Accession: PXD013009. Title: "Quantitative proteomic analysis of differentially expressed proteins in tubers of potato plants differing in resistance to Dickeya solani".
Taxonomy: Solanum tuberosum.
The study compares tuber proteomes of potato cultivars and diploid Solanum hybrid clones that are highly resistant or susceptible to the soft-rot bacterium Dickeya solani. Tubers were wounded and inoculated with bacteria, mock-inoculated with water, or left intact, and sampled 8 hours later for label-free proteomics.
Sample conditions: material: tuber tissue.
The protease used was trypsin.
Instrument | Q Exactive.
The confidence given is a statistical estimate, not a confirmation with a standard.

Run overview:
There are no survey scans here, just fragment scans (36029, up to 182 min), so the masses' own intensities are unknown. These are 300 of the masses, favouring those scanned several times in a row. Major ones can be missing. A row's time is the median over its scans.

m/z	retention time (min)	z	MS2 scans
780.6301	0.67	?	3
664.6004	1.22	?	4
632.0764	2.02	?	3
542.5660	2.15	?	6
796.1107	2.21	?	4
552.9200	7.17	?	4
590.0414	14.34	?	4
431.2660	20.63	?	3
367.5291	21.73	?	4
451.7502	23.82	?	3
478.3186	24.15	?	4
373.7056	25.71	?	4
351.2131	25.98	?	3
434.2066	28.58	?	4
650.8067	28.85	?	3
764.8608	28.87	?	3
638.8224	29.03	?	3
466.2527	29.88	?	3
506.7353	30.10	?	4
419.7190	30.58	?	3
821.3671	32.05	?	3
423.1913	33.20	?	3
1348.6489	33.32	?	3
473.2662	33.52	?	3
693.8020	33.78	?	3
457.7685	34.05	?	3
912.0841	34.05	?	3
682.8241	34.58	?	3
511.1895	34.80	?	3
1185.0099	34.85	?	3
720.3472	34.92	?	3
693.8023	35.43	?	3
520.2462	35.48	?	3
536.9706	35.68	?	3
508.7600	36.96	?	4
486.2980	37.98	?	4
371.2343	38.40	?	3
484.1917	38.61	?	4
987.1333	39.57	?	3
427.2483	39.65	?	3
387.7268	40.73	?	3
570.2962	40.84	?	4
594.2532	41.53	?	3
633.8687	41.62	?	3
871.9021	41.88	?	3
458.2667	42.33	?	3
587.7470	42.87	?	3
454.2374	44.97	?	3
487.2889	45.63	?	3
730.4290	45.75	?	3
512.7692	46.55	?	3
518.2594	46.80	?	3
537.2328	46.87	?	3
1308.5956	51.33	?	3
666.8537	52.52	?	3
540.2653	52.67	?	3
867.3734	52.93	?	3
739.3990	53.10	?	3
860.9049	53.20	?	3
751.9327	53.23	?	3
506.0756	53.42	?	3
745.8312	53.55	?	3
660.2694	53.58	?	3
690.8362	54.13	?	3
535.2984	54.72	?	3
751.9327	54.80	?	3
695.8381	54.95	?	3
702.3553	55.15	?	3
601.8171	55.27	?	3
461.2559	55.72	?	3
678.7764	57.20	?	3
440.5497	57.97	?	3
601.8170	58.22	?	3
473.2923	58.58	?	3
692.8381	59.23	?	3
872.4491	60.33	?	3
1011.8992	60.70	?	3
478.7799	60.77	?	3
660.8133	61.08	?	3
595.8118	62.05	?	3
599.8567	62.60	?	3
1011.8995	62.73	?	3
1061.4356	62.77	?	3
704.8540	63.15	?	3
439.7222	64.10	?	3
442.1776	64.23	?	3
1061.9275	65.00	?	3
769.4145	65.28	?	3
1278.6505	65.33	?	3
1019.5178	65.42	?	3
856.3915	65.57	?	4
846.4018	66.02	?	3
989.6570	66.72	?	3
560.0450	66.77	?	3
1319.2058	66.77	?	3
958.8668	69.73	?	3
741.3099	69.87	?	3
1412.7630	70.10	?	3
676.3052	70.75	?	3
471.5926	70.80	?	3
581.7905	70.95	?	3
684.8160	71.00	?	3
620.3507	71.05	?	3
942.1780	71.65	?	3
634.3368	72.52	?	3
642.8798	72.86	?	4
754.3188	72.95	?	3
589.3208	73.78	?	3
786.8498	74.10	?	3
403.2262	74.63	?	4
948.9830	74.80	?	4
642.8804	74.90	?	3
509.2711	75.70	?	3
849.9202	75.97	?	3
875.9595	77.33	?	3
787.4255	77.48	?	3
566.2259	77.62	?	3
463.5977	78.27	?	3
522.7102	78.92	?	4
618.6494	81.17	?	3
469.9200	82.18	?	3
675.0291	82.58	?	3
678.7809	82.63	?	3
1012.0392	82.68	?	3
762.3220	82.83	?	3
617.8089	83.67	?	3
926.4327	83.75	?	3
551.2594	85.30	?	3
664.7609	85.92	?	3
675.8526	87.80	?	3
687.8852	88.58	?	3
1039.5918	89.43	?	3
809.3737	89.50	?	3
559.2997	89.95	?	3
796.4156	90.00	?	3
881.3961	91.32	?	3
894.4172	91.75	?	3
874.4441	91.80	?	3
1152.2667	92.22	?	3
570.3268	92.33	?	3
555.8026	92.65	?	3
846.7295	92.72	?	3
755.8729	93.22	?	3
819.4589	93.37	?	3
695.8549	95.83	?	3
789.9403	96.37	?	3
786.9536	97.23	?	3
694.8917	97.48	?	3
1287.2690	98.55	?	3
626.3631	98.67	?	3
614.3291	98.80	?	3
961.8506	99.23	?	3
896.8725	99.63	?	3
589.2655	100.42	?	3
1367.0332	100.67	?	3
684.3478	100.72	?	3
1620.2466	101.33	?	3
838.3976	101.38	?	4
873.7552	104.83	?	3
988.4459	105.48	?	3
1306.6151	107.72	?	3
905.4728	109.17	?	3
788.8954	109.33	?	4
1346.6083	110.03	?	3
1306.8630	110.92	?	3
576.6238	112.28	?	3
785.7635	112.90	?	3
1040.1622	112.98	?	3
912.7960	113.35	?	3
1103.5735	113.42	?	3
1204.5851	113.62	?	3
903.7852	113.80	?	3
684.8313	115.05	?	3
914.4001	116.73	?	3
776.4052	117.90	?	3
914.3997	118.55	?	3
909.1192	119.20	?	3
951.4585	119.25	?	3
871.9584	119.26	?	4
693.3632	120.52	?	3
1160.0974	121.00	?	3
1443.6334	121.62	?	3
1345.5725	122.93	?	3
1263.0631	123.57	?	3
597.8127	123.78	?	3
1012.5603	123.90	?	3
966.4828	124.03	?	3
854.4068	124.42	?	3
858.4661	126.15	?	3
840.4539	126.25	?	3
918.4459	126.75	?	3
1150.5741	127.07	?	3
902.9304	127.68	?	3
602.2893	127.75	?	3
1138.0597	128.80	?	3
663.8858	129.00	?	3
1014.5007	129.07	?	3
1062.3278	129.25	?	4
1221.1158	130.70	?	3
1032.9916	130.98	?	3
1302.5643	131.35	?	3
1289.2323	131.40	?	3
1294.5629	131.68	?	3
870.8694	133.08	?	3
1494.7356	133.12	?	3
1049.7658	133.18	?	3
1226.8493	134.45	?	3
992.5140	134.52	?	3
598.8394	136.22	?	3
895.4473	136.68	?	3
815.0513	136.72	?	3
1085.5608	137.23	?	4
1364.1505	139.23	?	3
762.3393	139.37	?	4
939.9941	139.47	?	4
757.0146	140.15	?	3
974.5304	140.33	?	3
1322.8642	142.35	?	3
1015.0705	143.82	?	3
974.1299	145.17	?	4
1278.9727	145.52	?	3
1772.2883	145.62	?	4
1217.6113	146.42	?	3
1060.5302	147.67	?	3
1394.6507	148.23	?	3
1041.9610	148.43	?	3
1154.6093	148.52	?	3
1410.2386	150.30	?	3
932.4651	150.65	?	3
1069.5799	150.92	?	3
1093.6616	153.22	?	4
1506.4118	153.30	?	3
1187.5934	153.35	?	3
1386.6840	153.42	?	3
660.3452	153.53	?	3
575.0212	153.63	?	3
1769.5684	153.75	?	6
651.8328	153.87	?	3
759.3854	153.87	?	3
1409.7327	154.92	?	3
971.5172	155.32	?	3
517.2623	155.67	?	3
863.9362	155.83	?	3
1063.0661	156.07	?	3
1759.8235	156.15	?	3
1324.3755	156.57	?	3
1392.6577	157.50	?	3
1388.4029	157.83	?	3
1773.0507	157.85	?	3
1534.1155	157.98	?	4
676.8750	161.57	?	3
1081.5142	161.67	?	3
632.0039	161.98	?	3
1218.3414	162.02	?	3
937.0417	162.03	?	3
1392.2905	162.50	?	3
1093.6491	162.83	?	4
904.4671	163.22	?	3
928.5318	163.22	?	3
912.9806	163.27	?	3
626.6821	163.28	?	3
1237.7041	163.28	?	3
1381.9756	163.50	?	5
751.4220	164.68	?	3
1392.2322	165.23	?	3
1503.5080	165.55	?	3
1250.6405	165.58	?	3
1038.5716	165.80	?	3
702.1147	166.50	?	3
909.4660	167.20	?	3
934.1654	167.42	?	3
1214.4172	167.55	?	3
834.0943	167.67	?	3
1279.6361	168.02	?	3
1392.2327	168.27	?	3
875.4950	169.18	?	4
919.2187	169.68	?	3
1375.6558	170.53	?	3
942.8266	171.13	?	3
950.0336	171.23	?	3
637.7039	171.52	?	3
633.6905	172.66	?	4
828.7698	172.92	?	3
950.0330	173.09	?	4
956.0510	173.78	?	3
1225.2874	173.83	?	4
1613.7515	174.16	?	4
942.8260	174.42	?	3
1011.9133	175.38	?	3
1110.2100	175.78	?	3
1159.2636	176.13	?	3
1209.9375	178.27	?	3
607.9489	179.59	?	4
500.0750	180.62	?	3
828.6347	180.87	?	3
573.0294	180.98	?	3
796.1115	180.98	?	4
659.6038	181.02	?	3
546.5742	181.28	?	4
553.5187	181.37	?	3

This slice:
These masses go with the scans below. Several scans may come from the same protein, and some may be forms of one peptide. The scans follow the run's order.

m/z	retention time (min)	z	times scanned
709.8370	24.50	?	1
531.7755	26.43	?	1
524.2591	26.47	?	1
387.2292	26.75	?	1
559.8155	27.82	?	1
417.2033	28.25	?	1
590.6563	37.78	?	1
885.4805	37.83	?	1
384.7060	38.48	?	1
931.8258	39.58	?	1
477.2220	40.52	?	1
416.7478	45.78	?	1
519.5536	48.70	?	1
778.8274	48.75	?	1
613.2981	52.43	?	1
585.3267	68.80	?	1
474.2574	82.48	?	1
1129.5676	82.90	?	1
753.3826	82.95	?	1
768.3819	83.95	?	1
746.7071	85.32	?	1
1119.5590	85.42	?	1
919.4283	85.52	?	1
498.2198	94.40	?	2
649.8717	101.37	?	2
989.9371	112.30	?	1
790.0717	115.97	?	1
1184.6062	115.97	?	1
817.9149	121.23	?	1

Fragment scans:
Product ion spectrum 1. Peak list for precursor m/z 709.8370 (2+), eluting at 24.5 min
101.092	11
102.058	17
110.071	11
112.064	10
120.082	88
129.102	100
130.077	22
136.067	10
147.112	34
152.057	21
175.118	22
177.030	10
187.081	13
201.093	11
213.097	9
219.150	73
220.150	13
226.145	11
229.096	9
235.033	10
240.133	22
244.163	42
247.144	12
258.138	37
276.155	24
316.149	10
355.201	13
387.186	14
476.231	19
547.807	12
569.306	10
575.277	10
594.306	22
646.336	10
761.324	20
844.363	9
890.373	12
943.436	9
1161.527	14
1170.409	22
Best hit: KEGEEAEAVAEEK
Confidence: firm, 99%
Protein: 40S ribosomal protein S8 (KY290_026220, A0ABQ7UYV2)
Assignments:
129.102,y1-18
147.112,y1
240.133,b2-18
258.138,b2
276.155,y2
387.186,y3-18
476.231,y4
646.336,y6
844.363,b8
943.436,b9
1161.527,y11

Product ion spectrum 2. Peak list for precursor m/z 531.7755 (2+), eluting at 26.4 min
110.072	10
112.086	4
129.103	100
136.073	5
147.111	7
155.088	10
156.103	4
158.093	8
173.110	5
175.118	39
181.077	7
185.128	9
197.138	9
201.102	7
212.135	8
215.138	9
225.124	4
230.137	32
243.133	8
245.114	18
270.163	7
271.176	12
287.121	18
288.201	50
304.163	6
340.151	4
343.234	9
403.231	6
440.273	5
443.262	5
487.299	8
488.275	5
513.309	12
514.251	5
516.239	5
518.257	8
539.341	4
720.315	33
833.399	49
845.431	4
Best hit: TKISDDDLR
Confidence: firm, 99%
Protein: Glucose-6-phosphate 1-dehydrogenase, cytoplasmic isoform (G6PDH, P37830)
Assignments:
112.086,imm. R-17
158.093,y1-17
175.118,y1
212.135,b2-18
271.176,y2-17
288.201,y2
343.234,b3
403.231,y3
518.257,y4
720.315,y6
833.399,y7

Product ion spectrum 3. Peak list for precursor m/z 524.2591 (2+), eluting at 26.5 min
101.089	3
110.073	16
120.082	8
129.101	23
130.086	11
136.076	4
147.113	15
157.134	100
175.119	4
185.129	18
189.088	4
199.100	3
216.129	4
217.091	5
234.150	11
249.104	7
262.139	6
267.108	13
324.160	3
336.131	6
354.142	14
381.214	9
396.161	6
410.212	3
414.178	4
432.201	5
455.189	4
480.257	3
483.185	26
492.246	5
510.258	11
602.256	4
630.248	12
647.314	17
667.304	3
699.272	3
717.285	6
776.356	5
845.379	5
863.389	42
Best hit: AISEHEFSK
Confidence: firm, 99%
Protein: Glucose-6-phosphate 1-dehydrogenase, cytoplasmic isoform (G6PDH, P37830)
Assignments:
110.073,imm. H
120.082,imm. F
129.101,y1-18
130.086,y1-17
147.113,y1
157.134,a2
185.129,b2
267.108,int. EH
324.160,y5^2
336.131,int. SEH-18
354.142,int. SEH
381.214,y3
414.178,int. HEF
432.201,y7^2
483.185,int. SEHE
492.246,y4-18
510.258,y4
647.314,y5
667.304,b6
776.356,y6
845.379,y7-18
863.389,y7

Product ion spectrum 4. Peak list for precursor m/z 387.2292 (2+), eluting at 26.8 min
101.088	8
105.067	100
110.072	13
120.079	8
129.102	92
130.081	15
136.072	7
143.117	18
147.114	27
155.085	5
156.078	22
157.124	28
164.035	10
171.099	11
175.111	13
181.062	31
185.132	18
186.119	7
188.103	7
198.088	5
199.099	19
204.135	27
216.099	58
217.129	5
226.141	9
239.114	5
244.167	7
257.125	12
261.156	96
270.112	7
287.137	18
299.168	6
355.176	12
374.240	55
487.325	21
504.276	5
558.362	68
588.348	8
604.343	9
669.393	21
Best hit: SQALIGGK
Confidence: firm, 99%
Protein: Aldehyde dehydrogenase (KY290_037716, A0ABQ7TWU3)
Assignments:
129.102,y1-18
147.114,y1
188.103,a2
198.088,b2-18
204.135,y2
216.099,b2
244.167,y5^2
261.156,y3
270.112,b3-17
287.137,b3
374.240,y4
487.325,y5
558.362,y6
669.393,y7-17

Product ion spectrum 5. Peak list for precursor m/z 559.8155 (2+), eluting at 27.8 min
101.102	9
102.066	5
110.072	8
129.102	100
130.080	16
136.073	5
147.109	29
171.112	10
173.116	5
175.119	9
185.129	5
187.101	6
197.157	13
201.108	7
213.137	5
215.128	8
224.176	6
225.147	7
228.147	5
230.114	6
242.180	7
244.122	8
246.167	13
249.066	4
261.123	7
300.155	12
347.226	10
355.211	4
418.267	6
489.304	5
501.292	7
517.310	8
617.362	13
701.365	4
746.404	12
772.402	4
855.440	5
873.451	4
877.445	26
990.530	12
Best hit: KLMEGAAATVK
Confidence: firm, 99%
Protein: Aldehyde dehydrogenase (KY290_037716, A0ABQ7TWU3)
Assignments:
129.102,y1-18
224.176,b2-18
347.226,y3
418.267,y4
489.304,y5
617.362,y7
701.365,b7
746.404,y8
772.402,b8
855.440,b9-18
873.451,b9
877.445,y9
990.530,y10

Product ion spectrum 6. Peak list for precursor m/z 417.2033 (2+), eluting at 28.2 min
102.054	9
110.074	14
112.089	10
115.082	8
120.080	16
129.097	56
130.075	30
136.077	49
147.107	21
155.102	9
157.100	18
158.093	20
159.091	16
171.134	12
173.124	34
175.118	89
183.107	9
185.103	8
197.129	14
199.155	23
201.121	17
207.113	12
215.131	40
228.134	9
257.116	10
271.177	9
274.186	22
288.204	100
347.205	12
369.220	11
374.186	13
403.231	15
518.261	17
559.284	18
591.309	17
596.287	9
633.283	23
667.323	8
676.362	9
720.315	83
Relative to scan 2, the neutral mass is about 229.14 Da lighter. Recurring here: scan 2's y1, y2, y3, y4 and y6.
Best hit: ISDDDLR
Confidence: firm, 99%
Protein: Glucose-6-phosphate 1-dehydrogenase, cytoplasmic isoform (G6PDH, P37830)
Assignments:
158.093,y1-17
175.118,y1
201.121,b2
271.177,y2-17
288.204,y2
403.231,y3
518.261,y4
633.283,y5
720.315,y6

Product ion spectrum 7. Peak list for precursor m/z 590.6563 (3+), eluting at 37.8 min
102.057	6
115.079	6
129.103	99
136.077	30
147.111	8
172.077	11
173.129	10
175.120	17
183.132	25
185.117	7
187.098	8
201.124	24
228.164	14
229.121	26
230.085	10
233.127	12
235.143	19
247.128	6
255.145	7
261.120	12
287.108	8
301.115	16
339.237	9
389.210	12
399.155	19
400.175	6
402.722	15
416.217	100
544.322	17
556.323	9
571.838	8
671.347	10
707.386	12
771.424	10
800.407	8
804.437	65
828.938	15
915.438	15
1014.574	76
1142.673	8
Best hit: IDNGEVKPIPYKPGSR
Confidence: firm, 99%
Protein: Glucose-6-phosphate 1-dehydrogenase, cytoplasmic isoform (G6PDH, P37830)
Assignments:
136.077,imm. Y
175.120,y1
201.124,a2
229.121,b2
301.115,int. NGE
339.237,int. KPI
402.722,y7^2
544.322,y5
571.838,y10^2
707.386,y6
771.424,y14^2
804.437,y7
828.938,y15^2
1014.574,y9
1142.673,y10

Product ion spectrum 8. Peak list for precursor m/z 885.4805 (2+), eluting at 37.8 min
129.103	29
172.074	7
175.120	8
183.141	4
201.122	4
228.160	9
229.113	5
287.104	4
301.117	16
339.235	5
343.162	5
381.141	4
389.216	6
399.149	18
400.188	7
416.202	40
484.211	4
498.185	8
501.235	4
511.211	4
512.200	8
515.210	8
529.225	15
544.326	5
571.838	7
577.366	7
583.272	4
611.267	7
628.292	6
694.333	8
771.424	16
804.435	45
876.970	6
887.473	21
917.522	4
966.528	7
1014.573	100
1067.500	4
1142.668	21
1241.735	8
Same neutral mass as scan 7, in a different charge state and at about the same time. Shared peaks include scan 7's y1, y7, y9, y10, y10^2 and y14^2.
Best hit: IDNGEVKPIPYKPGSR
Confidence: firm, 99%
Protein: Glucose-6-phosphate 1-dehydrogenase, cytoplasmic isoform (G6PDH, P37830)
Assignments:
175.120,y1
201.122,a2
301.117,int. NGE
343.162,b3
389.216,int. PYK
511.211,b5-18
512.200,b5-17
529.225,b5
571.838,y10^2
611.267,b6-17
628.292,b6
771.424,y14^2
804.435,y7
876.970,precursor-17^2
917.522,y8
966.528,b9
1014.573,y9
1142.668,y10
1241.735,y11

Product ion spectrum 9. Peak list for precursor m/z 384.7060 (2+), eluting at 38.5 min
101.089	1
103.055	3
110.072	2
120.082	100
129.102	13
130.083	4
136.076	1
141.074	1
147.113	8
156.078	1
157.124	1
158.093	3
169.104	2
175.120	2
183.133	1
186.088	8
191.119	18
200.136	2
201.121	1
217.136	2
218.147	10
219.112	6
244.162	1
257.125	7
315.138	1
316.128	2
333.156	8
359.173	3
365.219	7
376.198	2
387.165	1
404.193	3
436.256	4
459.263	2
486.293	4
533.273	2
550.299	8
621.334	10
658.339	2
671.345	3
Best hit: FANAFAK
Confidence: firm, 99%
Protein: Aldehyde dehydrogenase (KY290_037716, A0ABQ7TWU3)
Assignments:
120.082,imm. F
129.102,y1-18
147.113,y1
158.093,int. AN-28
186.088,int. AN
191.119,a2
201.121,y2-17
218.147,y2
219.112,b2
257.125,int. ANA
316.128,b3-17
333.156,b3
365.219,y3
376.198,a4
387.165,b4-17
404.193,b4
436.256,y4
533.273,y5-17
550.299,y5
621.334,y6

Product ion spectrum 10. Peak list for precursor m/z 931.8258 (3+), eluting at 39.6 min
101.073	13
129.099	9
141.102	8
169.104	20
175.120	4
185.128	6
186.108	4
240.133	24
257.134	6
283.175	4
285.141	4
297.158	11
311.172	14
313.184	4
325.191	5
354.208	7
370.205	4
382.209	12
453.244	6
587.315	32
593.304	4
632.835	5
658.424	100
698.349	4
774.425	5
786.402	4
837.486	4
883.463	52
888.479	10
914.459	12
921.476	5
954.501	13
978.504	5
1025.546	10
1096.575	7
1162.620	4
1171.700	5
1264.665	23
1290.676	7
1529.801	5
Best hit: LAQGPGGEKPVQQPAAPAAAAPAQPAQGSK
Confidence: good, 90%
Protein: Ribosomal protein L19 (LOC102577496, M1BIS3)
Assignments:
185.128,b2
240.133,int. PAA
297.158,int. QPA
311.172,int. AAPA
313.184,b3
370.205,b4
382.209,int. PAAAA
453.244,int. PVQQ
587.315,y6
593.304,int. PAQPAQ
632.835,y14^2
698.349,y7-17
786.402,y8
883.463,y9
921.476,y20-17^2
954.501,y10
978.504,y21^2
1025.546,y11
1096.575,y12
1162.620,b12
1264.665,y14
1290.676,b13
1529.801,b16

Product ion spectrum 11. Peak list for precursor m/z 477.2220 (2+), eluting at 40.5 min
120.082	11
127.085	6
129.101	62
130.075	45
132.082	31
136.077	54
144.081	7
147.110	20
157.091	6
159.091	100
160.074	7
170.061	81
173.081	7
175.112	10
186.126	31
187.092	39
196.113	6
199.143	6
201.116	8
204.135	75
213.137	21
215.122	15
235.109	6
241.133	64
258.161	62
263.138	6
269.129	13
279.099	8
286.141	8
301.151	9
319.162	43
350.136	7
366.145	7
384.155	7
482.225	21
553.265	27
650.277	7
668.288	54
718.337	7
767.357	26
Best hit: WVDAYDGK
Confidence: firm, 99%
Protein: Aldehyde dehydrogenase (KY290_037716, A0ABQ7TWU3)
Assignments:
129.101,y1-18
136.077,imm. Y
159.091,imm. W
204.135,y2
235.109,int. AY
258.161,a2
279.099,int. YD
286.141,int. VDA
301.151,y3-18
319.162,y3
350.136,int. DAY
482.225,y4
553.265,y5
650.277,y6-18
668.288,y6
767.357,y7

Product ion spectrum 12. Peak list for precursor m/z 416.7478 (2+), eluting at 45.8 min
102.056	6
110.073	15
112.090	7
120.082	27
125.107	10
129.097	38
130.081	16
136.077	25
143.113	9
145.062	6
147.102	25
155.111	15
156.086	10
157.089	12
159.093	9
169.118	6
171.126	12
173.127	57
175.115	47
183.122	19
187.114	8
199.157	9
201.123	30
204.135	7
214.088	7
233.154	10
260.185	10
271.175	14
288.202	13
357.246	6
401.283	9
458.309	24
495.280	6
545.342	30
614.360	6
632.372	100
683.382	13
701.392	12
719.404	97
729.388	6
Best hit: LSSSGLLR
Confidence: firm, 99%
Protein: Aldehyde dehydrogenase (KY290_037716, A0ABQ7TWU3)
Assignments:
145.062,int. SG
173.127,a2
201.123,b2
271.175,y2-17
288.202,y2
401.283,y3
458.309,y4
545.342,y5
614.360,y6-18
632.372,y6
701.392,y7-18
719.404,y7

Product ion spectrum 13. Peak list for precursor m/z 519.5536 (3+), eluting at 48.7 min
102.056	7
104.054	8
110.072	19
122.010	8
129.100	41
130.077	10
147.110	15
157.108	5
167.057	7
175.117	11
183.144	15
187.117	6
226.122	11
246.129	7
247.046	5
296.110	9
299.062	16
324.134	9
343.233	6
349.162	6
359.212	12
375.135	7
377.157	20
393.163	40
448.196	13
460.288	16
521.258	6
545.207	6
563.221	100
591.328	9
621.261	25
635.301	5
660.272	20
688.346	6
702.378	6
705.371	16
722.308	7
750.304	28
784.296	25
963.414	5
Best hit: (pyro)-QQHADPIC(mmts)NKPC(mmts)K
Confidence: firm, 99%
Protein: Metallocarboxypeptidase inhibitor (P01075)
Assignments:
110.072,imm. H
296.110,y2
349.162,a3
377.157,b3
393.163,y3
448.196,b4
521.258,y4
545.207,b5-18
563.221,b5
635.301,y5
660.272,b6
784.296,y6

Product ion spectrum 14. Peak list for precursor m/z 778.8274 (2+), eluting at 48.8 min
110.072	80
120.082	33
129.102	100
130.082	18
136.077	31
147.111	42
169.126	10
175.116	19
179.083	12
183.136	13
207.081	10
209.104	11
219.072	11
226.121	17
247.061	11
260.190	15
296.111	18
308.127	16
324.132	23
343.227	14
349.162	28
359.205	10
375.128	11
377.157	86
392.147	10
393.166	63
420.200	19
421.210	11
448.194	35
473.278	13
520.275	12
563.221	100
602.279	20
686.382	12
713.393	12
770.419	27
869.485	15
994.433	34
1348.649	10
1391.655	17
Same neutral mass as scan 13, in a different charge state and at about the same time. Shared peaks include that scan's b3, b4, b5, y2 and y3.
Best hit: (pyro)-QQHADPIC(mmts)NKPC(mmts)K
Confidence: firm, 99%
Protein: Metallocarboxypeptidase inhibitor (P01075)
Assignments:
110.072,imm. H
129.102,y1-18
147.111,y1
209.104,int. HA
296.111,y2
324.132,int. HAD
349.162,a3
377.157,b3
393.166,y3
420.200,a4
448.194,b4
563.221,b5
602.279,int. PIC(mmts)NK
994.433,y8

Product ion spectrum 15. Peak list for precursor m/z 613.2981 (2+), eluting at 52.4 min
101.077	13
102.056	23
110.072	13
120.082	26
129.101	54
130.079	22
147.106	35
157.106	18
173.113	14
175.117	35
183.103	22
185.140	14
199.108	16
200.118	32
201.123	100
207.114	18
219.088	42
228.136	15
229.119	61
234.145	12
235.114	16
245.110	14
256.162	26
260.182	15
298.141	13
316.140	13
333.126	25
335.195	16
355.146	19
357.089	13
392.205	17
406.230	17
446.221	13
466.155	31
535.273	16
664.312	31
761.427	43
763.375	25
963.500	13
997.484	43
Best hit: VESFVEEATSK
Confidence: firm, 99%
Protein: Aldehyde dehydrogenase (KY290_037716, A0ABQ7TWU3)
Assignments:
102.056,imm. E
120.082,imm. F
129.101,y1-18
201.123,a2
229.119,b2
234.145,y2
298.141,b3-18
335.195,y3
406.230,y4
535.273,y5
664.312,y6
997.484,y9

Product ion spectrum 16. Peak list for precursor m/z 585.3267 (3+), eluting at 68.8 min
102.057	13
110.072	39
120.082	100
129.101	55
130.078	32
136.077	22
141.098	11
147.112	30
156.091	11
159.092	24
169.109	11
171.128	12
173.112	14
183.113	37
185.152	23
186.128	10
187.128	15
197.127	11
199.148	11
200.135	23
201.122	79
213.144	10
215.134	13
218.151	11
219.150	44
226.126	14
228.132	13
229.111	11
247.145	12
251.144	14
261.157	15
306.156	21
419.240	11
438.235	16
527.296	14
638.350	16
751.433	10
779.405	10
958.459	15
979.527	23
Best hit: EVPAHLKPMLSIGYAK
Confidence: good, 90%
Protein: Fiber protein Fb15 (KY290_028589, A0ABQ7UIC5)
Assignments:
102.057,a1
110.072,imm. H
129.101,y1-18
136.077,imm. Y
147.112,y1
201.122,a2
218.151,y2
306.156,int. PAH
419.240,int. PAHL
438.235,y4
638.350,y6
751.433,y7
979.527,y9

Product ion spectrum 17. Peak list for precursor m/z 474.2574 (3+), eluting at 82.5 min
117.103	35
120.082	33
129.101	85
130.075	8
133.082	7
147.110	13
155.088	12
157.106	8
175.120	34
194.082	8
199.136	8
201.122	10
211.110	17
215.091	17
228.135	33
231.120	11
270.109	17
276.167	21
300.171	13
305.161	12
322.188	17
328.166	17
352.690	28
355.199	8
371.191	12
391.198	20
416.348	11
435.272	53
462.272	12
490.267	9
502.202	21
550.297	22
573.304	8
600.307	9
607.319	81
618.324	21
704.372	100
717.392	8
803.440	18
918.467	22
Best hit: VQFKDVPGDIFR
Confidence: firm, 99%
Protein: Glucose-6-phosphate 1-dehydrogenase, cytoplasmic isoform (G6PDH, P37830)
Assignments:
120.082,imm. F
175.120,y1
211.110,b2-17
228.135,b2
270.109,int. PGD
305.161,y2-17
322.188,y2
352.690,y6^2
391.198,int. FKD
435.272,y3
490.267,int. FKDV
550.297,y4
607.319,y5
618.324,b5
704.372,y6
717.392,b6
803.440,y7
918.467,y8

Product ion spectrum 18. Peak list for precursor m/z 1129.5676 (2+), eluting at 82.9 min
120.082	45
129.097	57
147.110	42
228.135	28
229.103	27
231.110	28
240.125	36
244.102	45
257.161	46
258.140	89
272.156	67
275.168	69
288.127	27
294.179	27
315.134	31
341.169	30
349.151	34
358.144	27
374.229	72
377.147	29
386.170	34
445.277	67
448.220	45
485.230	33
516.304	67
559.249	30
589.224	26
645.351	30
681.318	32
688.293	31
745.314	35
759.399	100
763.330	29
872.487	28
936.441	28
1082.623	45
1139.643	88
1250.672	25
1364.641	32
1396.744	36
Best hit: VGDGFTEGVEQGPLINEAAVQK
Confidence: good, 90%
Protein: Aldehyde dehydrogenase (KY290_037716, A0ABQ7TWU3)
Assignments:
120.082,imm. F
228.135,int. IN
257.161,y2-18
258.140,y2-17
275.168,y2
377.147,int. GDGF
386.170,int. NEAA
445.277,y4
559.249,b6-18
645.351,y6
688.293,b7-18
745.314,b8-18
759.399,y7
763.330,b8
872.487,y8
1082.623,y10
1139.643,y11
1250.672,y12-17
1396.744,y13

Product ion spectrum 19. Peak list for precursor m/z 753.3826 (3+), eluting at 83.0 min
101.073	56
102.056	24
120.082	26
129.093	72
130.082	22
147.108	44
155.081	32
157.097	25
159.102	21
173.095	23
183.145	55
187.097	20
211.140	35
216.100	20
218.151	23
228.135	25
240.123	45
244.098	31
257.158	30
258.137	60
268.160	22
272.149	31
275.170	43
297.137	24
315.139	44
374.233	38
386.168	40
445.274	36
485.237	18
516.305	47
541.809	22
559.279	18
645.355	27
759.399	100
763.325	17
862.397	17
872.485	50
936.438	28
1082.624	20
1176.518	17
Same neutral mass as scan 18, in a different charge state and at about the same time. Recurring here: that scan's b8, y2, y4, y6, y7, y8 and y10.
Best hit: VGDGFTEGVEQGPLINEAAVQK
Confidence: firm, 99%
Protein: Aldehyde dehydrogenase (KY290_037716, A0ABQ7TWU3)
Assignments:
102.056,imm. E
120.082,imm. F
157.097,b2
275.170,y2
374.233,y3
386.168,int. NEAA
445.274,y4
516.305,y5
541.809,y10^2
645.355,y6
759.399,y7
763.325,b8
862.397,b9
872.485,y8
1082.624,y10
1176.518,b12

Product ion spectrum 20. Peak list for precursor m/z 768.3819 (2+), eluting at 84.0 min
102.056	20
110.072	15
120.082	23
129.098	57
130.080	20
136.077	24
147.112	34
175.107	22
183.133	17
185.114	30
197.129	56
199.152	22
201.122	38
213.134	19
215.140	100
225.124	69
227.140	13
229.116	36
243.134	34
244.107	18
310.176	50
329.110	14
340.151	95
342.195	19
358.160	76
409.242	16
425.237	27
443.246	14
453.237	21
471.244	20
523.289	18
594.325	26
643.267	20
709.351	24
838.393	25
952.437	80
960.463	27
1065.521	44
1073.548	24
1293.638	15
Best hit: ELDLLNEDANVYK
Confidence: firm, 99%
Protein: Prefoldin subunit 6 (M1AKV0)
Assignments:
102.056,a1
136.077,imm. Y
147.112,y1
201.122,int. LD-28
215.140,a2
225.124,b2-18
229.116,int. LD
243.134,b2
310.176,y2
340.151,b3-18
358.160,b3
409.242,y3
453.237,b4-18
471.244,b4
523.289,y4
594.325,y5
709.351,y6
838.393,y7
952.437,y8
1065.521,y9
1293.638,y11

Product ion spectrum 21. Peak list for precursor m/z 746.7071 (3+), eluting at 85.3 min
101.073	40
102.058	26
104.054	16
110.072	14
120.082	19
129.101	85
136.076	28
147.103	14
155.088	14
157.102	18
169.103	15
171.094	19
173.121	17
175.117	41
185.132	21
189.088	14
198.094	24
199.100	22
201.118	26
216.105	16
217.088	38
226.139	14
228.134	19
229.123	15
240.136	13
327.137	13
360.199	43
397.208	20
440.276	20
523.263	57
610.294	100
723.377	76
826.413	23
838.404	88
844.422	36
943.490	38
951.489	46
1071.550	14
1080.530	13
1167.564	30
Best hit: KPGLEMSTVQSELDLSYGQR
Confidence: firm, 99%
Protein: Glucose-6-phosphate 1-dehydrogenase, cytoplasmic isoform (G6PDH, P37830)
Assignments:
104.054,imm. M
136.076,imm. Y
175.117,y1
189.088,int. ST
228.134,int. VQ
360.199,y3
397.208,int. PGLE
523.263,y4
610.294,y5
723.377,y6
826.413,b8-18
838.404,y7
844.422,b8
943.490,b9
951.489,y8
1071.550,b10
1080.530,y9
1167.564,y10

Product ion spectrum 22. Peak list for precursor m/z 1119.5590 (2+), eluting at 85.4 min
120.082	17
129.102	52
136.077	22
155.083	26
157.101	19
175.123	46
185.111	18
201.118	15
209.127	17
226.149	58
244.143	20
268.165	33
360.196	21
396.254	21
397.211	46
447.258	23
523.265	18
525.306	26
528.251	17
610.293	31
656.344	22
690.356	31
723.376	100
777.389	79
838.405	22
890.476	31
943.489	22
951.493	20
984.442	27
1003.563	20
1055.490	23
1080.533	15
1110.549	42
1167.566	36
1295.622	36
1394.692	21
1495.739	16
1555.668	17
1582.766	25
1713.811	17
The same neutral mass as scan 21, in a different charge state and at about the same time. Recurring here: that scan's y3, y4, y5, y6, y7, y8, y9 and y10.
Best hit: KPGLEMSTVQSELDLSYGQR
Confidence: firm, 99%
Protein: Glucose-6-phosphate 1-dehydrogenase, cytoplasmic isoform (G6PDH, P37830)
Assignments:
136.077,imm. Y
209.127,b2-17
268.165,int. PGL
360.196,y3
396.254,b4
397.211,int. PGLE
523.265,y4
525.306,b5
528.251,int. PGLEM
610.293,y5
656.344,b6
723.376,y6
838.405,y7
943.489,b9
951.493,y8
1080.533,y9
1110.549,precursor-18^2
1167.566,y10
1295.622,y11
1394.692,y12
1495.739,y13
1582.766,y14
1713.811,y15

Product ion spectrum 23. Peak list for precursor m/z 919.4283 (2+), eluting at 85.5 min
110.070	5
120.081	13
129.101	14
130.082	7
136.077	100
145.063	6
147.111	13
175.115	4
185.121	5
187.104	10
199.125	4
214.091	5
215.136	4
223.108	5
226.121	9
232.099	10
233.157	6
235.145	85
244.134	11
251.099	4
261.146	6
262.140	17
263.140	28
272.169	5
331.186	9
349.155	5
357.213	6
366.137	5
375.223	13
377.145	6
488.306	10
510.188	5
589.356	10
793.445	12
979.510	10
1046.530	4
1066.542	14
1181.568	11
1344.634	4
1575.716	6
Best hit: YVSGSYDSGEGFTLLDK
Confidence: firm, 99%
Protein: a variant or close relative of Glucose-6-phosphate 1-dehydrogenase, cytoplasmic isoform (G6PDH, P37830)
Assignments:
120.081,imm. F
129.101,y1-18
136.077,imm. Y
145.063,int. SG
147.111,y1
235.145,a2
262.140,y2
263.140,b2
357.213,y3-18
375.223,y3
488.306,y4
589.356,y5
793.445,y7
979.510,y9
1066.542,y10
1181.568,y11
1344.634,y12
1575.716,y15

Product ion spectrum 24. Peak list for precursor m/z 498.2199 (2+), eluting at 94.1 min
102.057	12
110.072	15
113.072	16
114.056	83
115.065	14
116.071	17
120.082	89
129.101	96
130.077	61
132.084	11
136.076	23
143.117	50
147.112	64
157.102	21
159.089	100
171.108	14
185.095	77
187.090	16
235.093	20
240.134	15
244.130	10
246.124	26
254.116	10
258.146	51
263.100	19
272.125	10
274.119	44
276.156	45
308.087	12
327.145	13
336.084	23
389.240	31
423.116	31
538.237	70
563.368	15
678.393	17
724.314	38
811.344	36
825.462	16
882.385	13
Best hit: (ac)-AASWC(mmts)IEK
Confidence: firm, 99%
Protein: Glucose-6-phosphate 1-dehydrogenase, cytoplasmic isoform (G6PDH, P37830)
Assignments:
114.056,b1
129.101,y1-18
147.112,y1
159.089,imm. W
185.095,b2
244.130,a3
246.124,int. SW-28
254.116,b3-18
258.146,y2-18
272.125,b3
274.119,int. SW
276.156,y2
308.087,int. WC(mmts)-28
336.084,int. WC(mmts)
389.240,y3
423.116,int. SWC(mmts)
538.237,y4
724.314,y5
811.344,y6
882.385,y7

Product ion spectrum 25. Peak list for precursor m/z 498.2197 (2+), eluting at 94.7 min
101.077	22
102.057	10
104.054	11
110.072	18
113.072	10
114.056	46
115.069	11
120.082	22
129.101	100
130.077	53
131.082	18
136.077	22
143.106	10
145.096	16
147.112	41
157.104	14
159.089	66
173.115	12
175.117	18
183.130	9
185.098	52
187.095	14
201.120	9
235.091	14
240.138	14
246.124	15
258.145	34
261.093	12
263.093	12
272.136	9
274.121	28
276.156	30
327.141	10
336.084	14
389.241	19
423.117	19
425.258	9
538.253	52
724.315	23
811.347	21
Same precursor as scan 24. Recurring here: scan 24's b1, y1, y2, y3, y5 and y6.
Best hit: (ac)-AASWC(mmts)IEK
Confidence: firm, 99%
Protein: Glucose-6-phosphate 1-dehydrogenase, cytoplasmic isoform (G6PDH, P37830)
Assignments:
114.056,b1
147.112,y1
159.089,imm. W
258.145,y2-18
276.156,y2
389.241,y3
423.117,int. SWC(mmts)
724.315,y5
811.347,y6

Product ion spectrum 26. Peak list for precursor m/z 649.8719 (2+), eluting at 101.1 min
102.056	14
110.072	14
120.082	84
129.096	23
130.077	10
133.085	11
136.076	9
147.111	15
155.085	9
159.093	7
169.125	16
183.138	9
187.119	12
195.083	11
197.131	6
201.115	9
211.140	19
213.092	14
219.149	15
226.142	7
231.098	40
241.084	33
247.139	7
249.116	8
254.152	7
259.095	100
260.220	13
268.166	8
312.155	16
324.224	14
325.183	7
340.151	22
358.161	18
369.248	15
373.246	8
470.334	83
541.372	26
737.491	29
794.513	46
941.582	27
Best hit: EEVFGPVAPLLK
Confidence: firm, 99%
Protein: Aldehyde dehydrogenase (KY290_037716, A0ABQ7TWU3)
Assignments:
102.056,a1
120.082,imm. F
147.111,y1
231.098,a2
241.084,b2-18
254.152,int. GPV
259.095,b2
268.166,int. PVA
340.151,b3-18
358.161,b3
369.248,y7^2
470.334,y4
541.372,y5
737.491,y7
794.513,y8
941.582,y9

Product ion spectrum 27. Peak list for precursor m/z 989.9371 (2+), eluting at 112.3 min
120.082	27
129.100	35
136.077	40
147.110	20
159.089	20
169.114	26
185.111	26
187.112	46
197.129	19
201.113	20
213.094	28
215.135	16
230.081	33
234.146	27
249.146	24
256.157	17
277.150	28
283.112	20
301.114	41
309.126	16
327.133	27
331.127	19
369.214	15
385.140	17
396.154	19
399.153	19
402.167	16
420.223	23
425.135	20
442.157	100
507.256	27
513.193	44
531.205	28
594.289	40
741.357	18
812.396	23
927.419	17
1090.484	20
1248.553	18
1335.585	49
Best hit: ETNDAISSAYDAFSSWSK
Confidence: firm, 99%
Protein: Aldehyde dehydrogenase (KY290_037716, A0ABQ7TWU3)
Assignments:
120.082,imm. F
136.077,imm. Y
234.146,y2
301.114,int. NDA
327.133,b3-18
331.127,int. TND
420.223,y3
442.157,b4-18
507.256,y4
513.193,b5-18
531.205,b5
594.289,y5
741.357,y6
812.396,y7
927.419,y8
1090.484,y9
1248.553,y11
1335.585,y12

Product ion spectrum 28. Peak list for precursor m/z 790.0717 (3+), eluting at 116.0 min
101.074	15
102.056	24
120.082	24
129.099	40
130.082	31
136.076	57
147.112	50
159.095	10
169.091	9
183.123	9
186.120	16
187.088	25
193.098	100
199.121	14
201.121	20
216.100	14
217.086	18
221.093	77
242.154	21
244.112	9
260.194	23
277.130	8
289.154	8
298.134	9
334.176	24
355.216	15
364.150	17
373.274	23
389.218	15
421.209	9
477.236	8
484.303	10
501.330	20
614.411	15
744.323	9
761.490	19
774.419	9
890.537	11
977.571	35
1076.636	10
Best hit: GYLSQGKENEGEVSEFLQLIK
Confidence: firm, 99%
Protein: Glucose-6-phosphate 1-dehydrogenase, cytoplasmic isoform (G6PDH, P37830)
Assignments:
102.056,imm. E
120.082,imm. F
136.076,imm. Y
147.112,y1
193.098,a2
216.100,int. SQ
221.093,b2
260.194,y2
334.176,b3
364.150,int. SEF
373.274,y3
389.218,int. FLQ
421.209,b4
477.236,int. SEFL
501.330,y4
761.490,y6
890.537,y7
977.571,y8
1076.636,y9

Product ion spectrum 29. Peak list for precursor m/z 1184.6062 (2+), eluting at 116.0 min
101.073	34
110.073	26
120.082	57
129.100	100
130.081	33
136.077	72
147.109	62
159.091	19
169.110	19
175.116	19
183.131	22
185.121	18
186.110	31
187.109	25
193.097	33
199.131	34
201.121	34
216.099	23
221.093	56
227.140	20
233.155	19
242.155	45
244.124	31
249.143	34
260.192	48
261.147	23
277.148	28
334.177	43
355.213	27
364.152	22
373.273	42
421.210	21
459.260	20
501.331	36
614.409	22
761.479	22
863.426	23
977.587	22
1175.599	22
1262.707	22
The same neutral mass as scan 28, at another charge and at about the same time. Shared peaks include scan 28's b2, b3, b4, y2, y4 and y6.
Best hit: GYLSQGKENEGEVSEFLQLIK
Confidence: good, 90%
Protein: Glucose-6-phosphate 1-dehydrogenase, cytoplasmic isoform (G6PDH, P37830)
Assignments:
120.082,imm. F
136.077,imm. Y
193.097,a2
221.093,b2
260.192,y2
334.177,b3
364.152,int. SEF
421.210,b4
501.331,y4
761.479,y6
863.426,b8
1175.599,precursor-18^2
1262.707,y11

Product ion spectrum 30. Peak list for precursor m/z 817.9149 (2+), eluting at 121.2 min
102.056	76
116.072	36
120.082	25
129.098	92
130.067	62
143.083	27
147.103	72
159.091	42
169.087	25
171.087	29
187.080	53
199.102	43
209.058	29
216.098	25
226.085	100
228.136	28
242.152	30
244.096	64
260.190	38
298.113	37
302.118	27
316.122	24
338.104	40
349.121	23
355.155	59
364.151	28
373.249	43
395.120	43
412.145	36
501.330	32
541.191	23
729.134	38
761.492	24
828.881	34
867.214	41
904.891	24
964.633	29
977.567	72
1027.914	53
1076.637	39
Relative to scan 28, this peptide measures about 733.38 Da lighter. Shared peaks include that scan's y6, y8 and y9.
Best hit: ENEGEVSEFLQLIK
Confidence: good, 90%
Protein: Glucose-6-phosphate 1-dehydrogenase, cytoplasmic isoform (G6PDH, P37830)
Assignments:
102.056,a1
120.082,imm. F
216.098,a2
226.085,b2-18
364.151,int. SEF
412.145,b4-18
541.191,b5-18
761.492,y6
977.567,y8
1076.637,y9

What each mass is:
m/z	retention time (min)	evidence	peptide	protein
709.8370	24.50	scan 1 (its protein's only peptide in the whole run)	KEGEEAEAVAEEK	40S ribosomal protein S8 (A0ABQ7UYV2) (rests on one peptide)
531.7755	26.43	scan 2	TKISDDDLR	G6PDH
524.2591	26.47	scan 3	AISEHEFSK	G6PDH
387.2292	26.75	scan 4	SQALIGGK	Aldehyde dehydrogenase (A0ABQ7TWU3)
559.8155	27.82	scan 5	KLMEGAAATVK	Aldehyde dehydrogenase (A0ABQ7TWU3)
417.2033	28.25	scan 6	ISDDDLR	G6PDH
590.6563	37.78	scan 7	IDNGEVKPIPYKPGSR	G6PDH
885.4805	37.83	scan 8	IDNGEVKPIPYKPGSR	G6PDH
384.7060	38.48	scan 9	FANAFAK	Aldehyde dehydrogenase (A0ABQ7TWU3)
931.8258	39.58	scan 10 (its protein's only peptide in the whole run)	LAQGPGGEKPVQQPAAPAAAAPAQPAQGSK	Ribosomal protein L19 (M1BIS3) (rests on one peptide)
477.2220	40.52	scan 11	WVDAYDGK	Aldehyde dehydrogenase (A0ABQ7TWU3)
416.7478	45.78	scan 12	LSSSGLLR	Aldehyde dehydrogenase (A0ABQ7TWU3)
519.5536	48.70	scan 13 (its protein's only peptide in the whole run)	(pyro)-QQHADPIC(mmts)NKPC(mmts)K	Metallocarboxypeptidase inhibitor (P01075) (rests on one peptide)
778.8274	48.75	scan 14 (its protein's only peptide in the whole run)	(pyro)-QQHADPIC(mmts)NKPC(mmts)K	Metallocarboxypeptidase inhibitor (P01075) (rests on one peptide)
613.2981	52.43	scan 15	VESFVEEATSK	Aldehyde dehydrogenase (A0ABQ7TWU3)
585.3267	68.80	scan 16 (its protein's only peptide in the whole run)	EVPAHLKPMLSIGYAK	Fiber protein Fb15 (A0ABQ7UIC5) (rests on one peptide)
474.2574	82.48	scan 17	VQFKDVPGDIFR	G6PDH
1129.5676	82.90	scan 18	VGDGFTEGVEQGPLINEAAVQK	Aldehyde dehydrogenase (A0ABQ7TWU3)
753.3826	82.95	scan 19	VGDGFTEGVEQGPLINEAAVQK	Aldehyde dehydrogenase (A0ABQ7TWU3)
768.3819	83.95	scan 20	ELDLLNEDANVYK	Prefoldin subunit 6 (M1AKV0)
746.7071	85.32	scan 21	KPGLEMSTVQSELDLSYGQR	G6PDH
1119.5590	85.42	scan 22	KPGLEMSTVQSELDLSYGQR	G6PDH
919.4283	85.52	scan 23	YVSGSYDSGEGFTLLDK	a variant or close relative of G6PDH
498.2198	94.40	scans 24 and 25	(ac)-AASWC(mmts)IEK	G6PDH
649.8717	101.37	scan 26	EEVFGPVAPLLK	Aldehyde dehydrogenase (A0ABQ7TWU3)
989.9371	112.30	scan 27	ETNDAISSAYDAFSSWSK	Aldehyde dehydrogenase (A0ABQ7TWU3)
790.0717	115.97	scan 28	GYLSQGKENEGEVSEFLQLIK	G6PDH
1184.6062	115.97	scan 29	GYLSQGKENEGEVSEFLQLIK	G6PDH
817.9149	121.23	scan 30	ENEGEVSEFLQLIK	G6PDH

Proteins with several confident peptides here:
- Scans 2, 3, 6, 7, 8, 17, 21, 22, 23, 24, 25, 28, 29 and 30: 10 peptides of Glucose-6-phosphate 1-dehydrogenase, cytoplasmic isoform (G6PDH, P37830) or of its close relatives.
- Scans 4, 5, 9, 11, 12, 15, 18, 19, 26 and 27: 9 peptides of Aldehyde dehydrogenase (KY290_037716, A0ABQ7TWU3). These scans cover residues 39-62, 85-102, 276-286, 341-347, 354-386 and 421-432 of its 520 residues.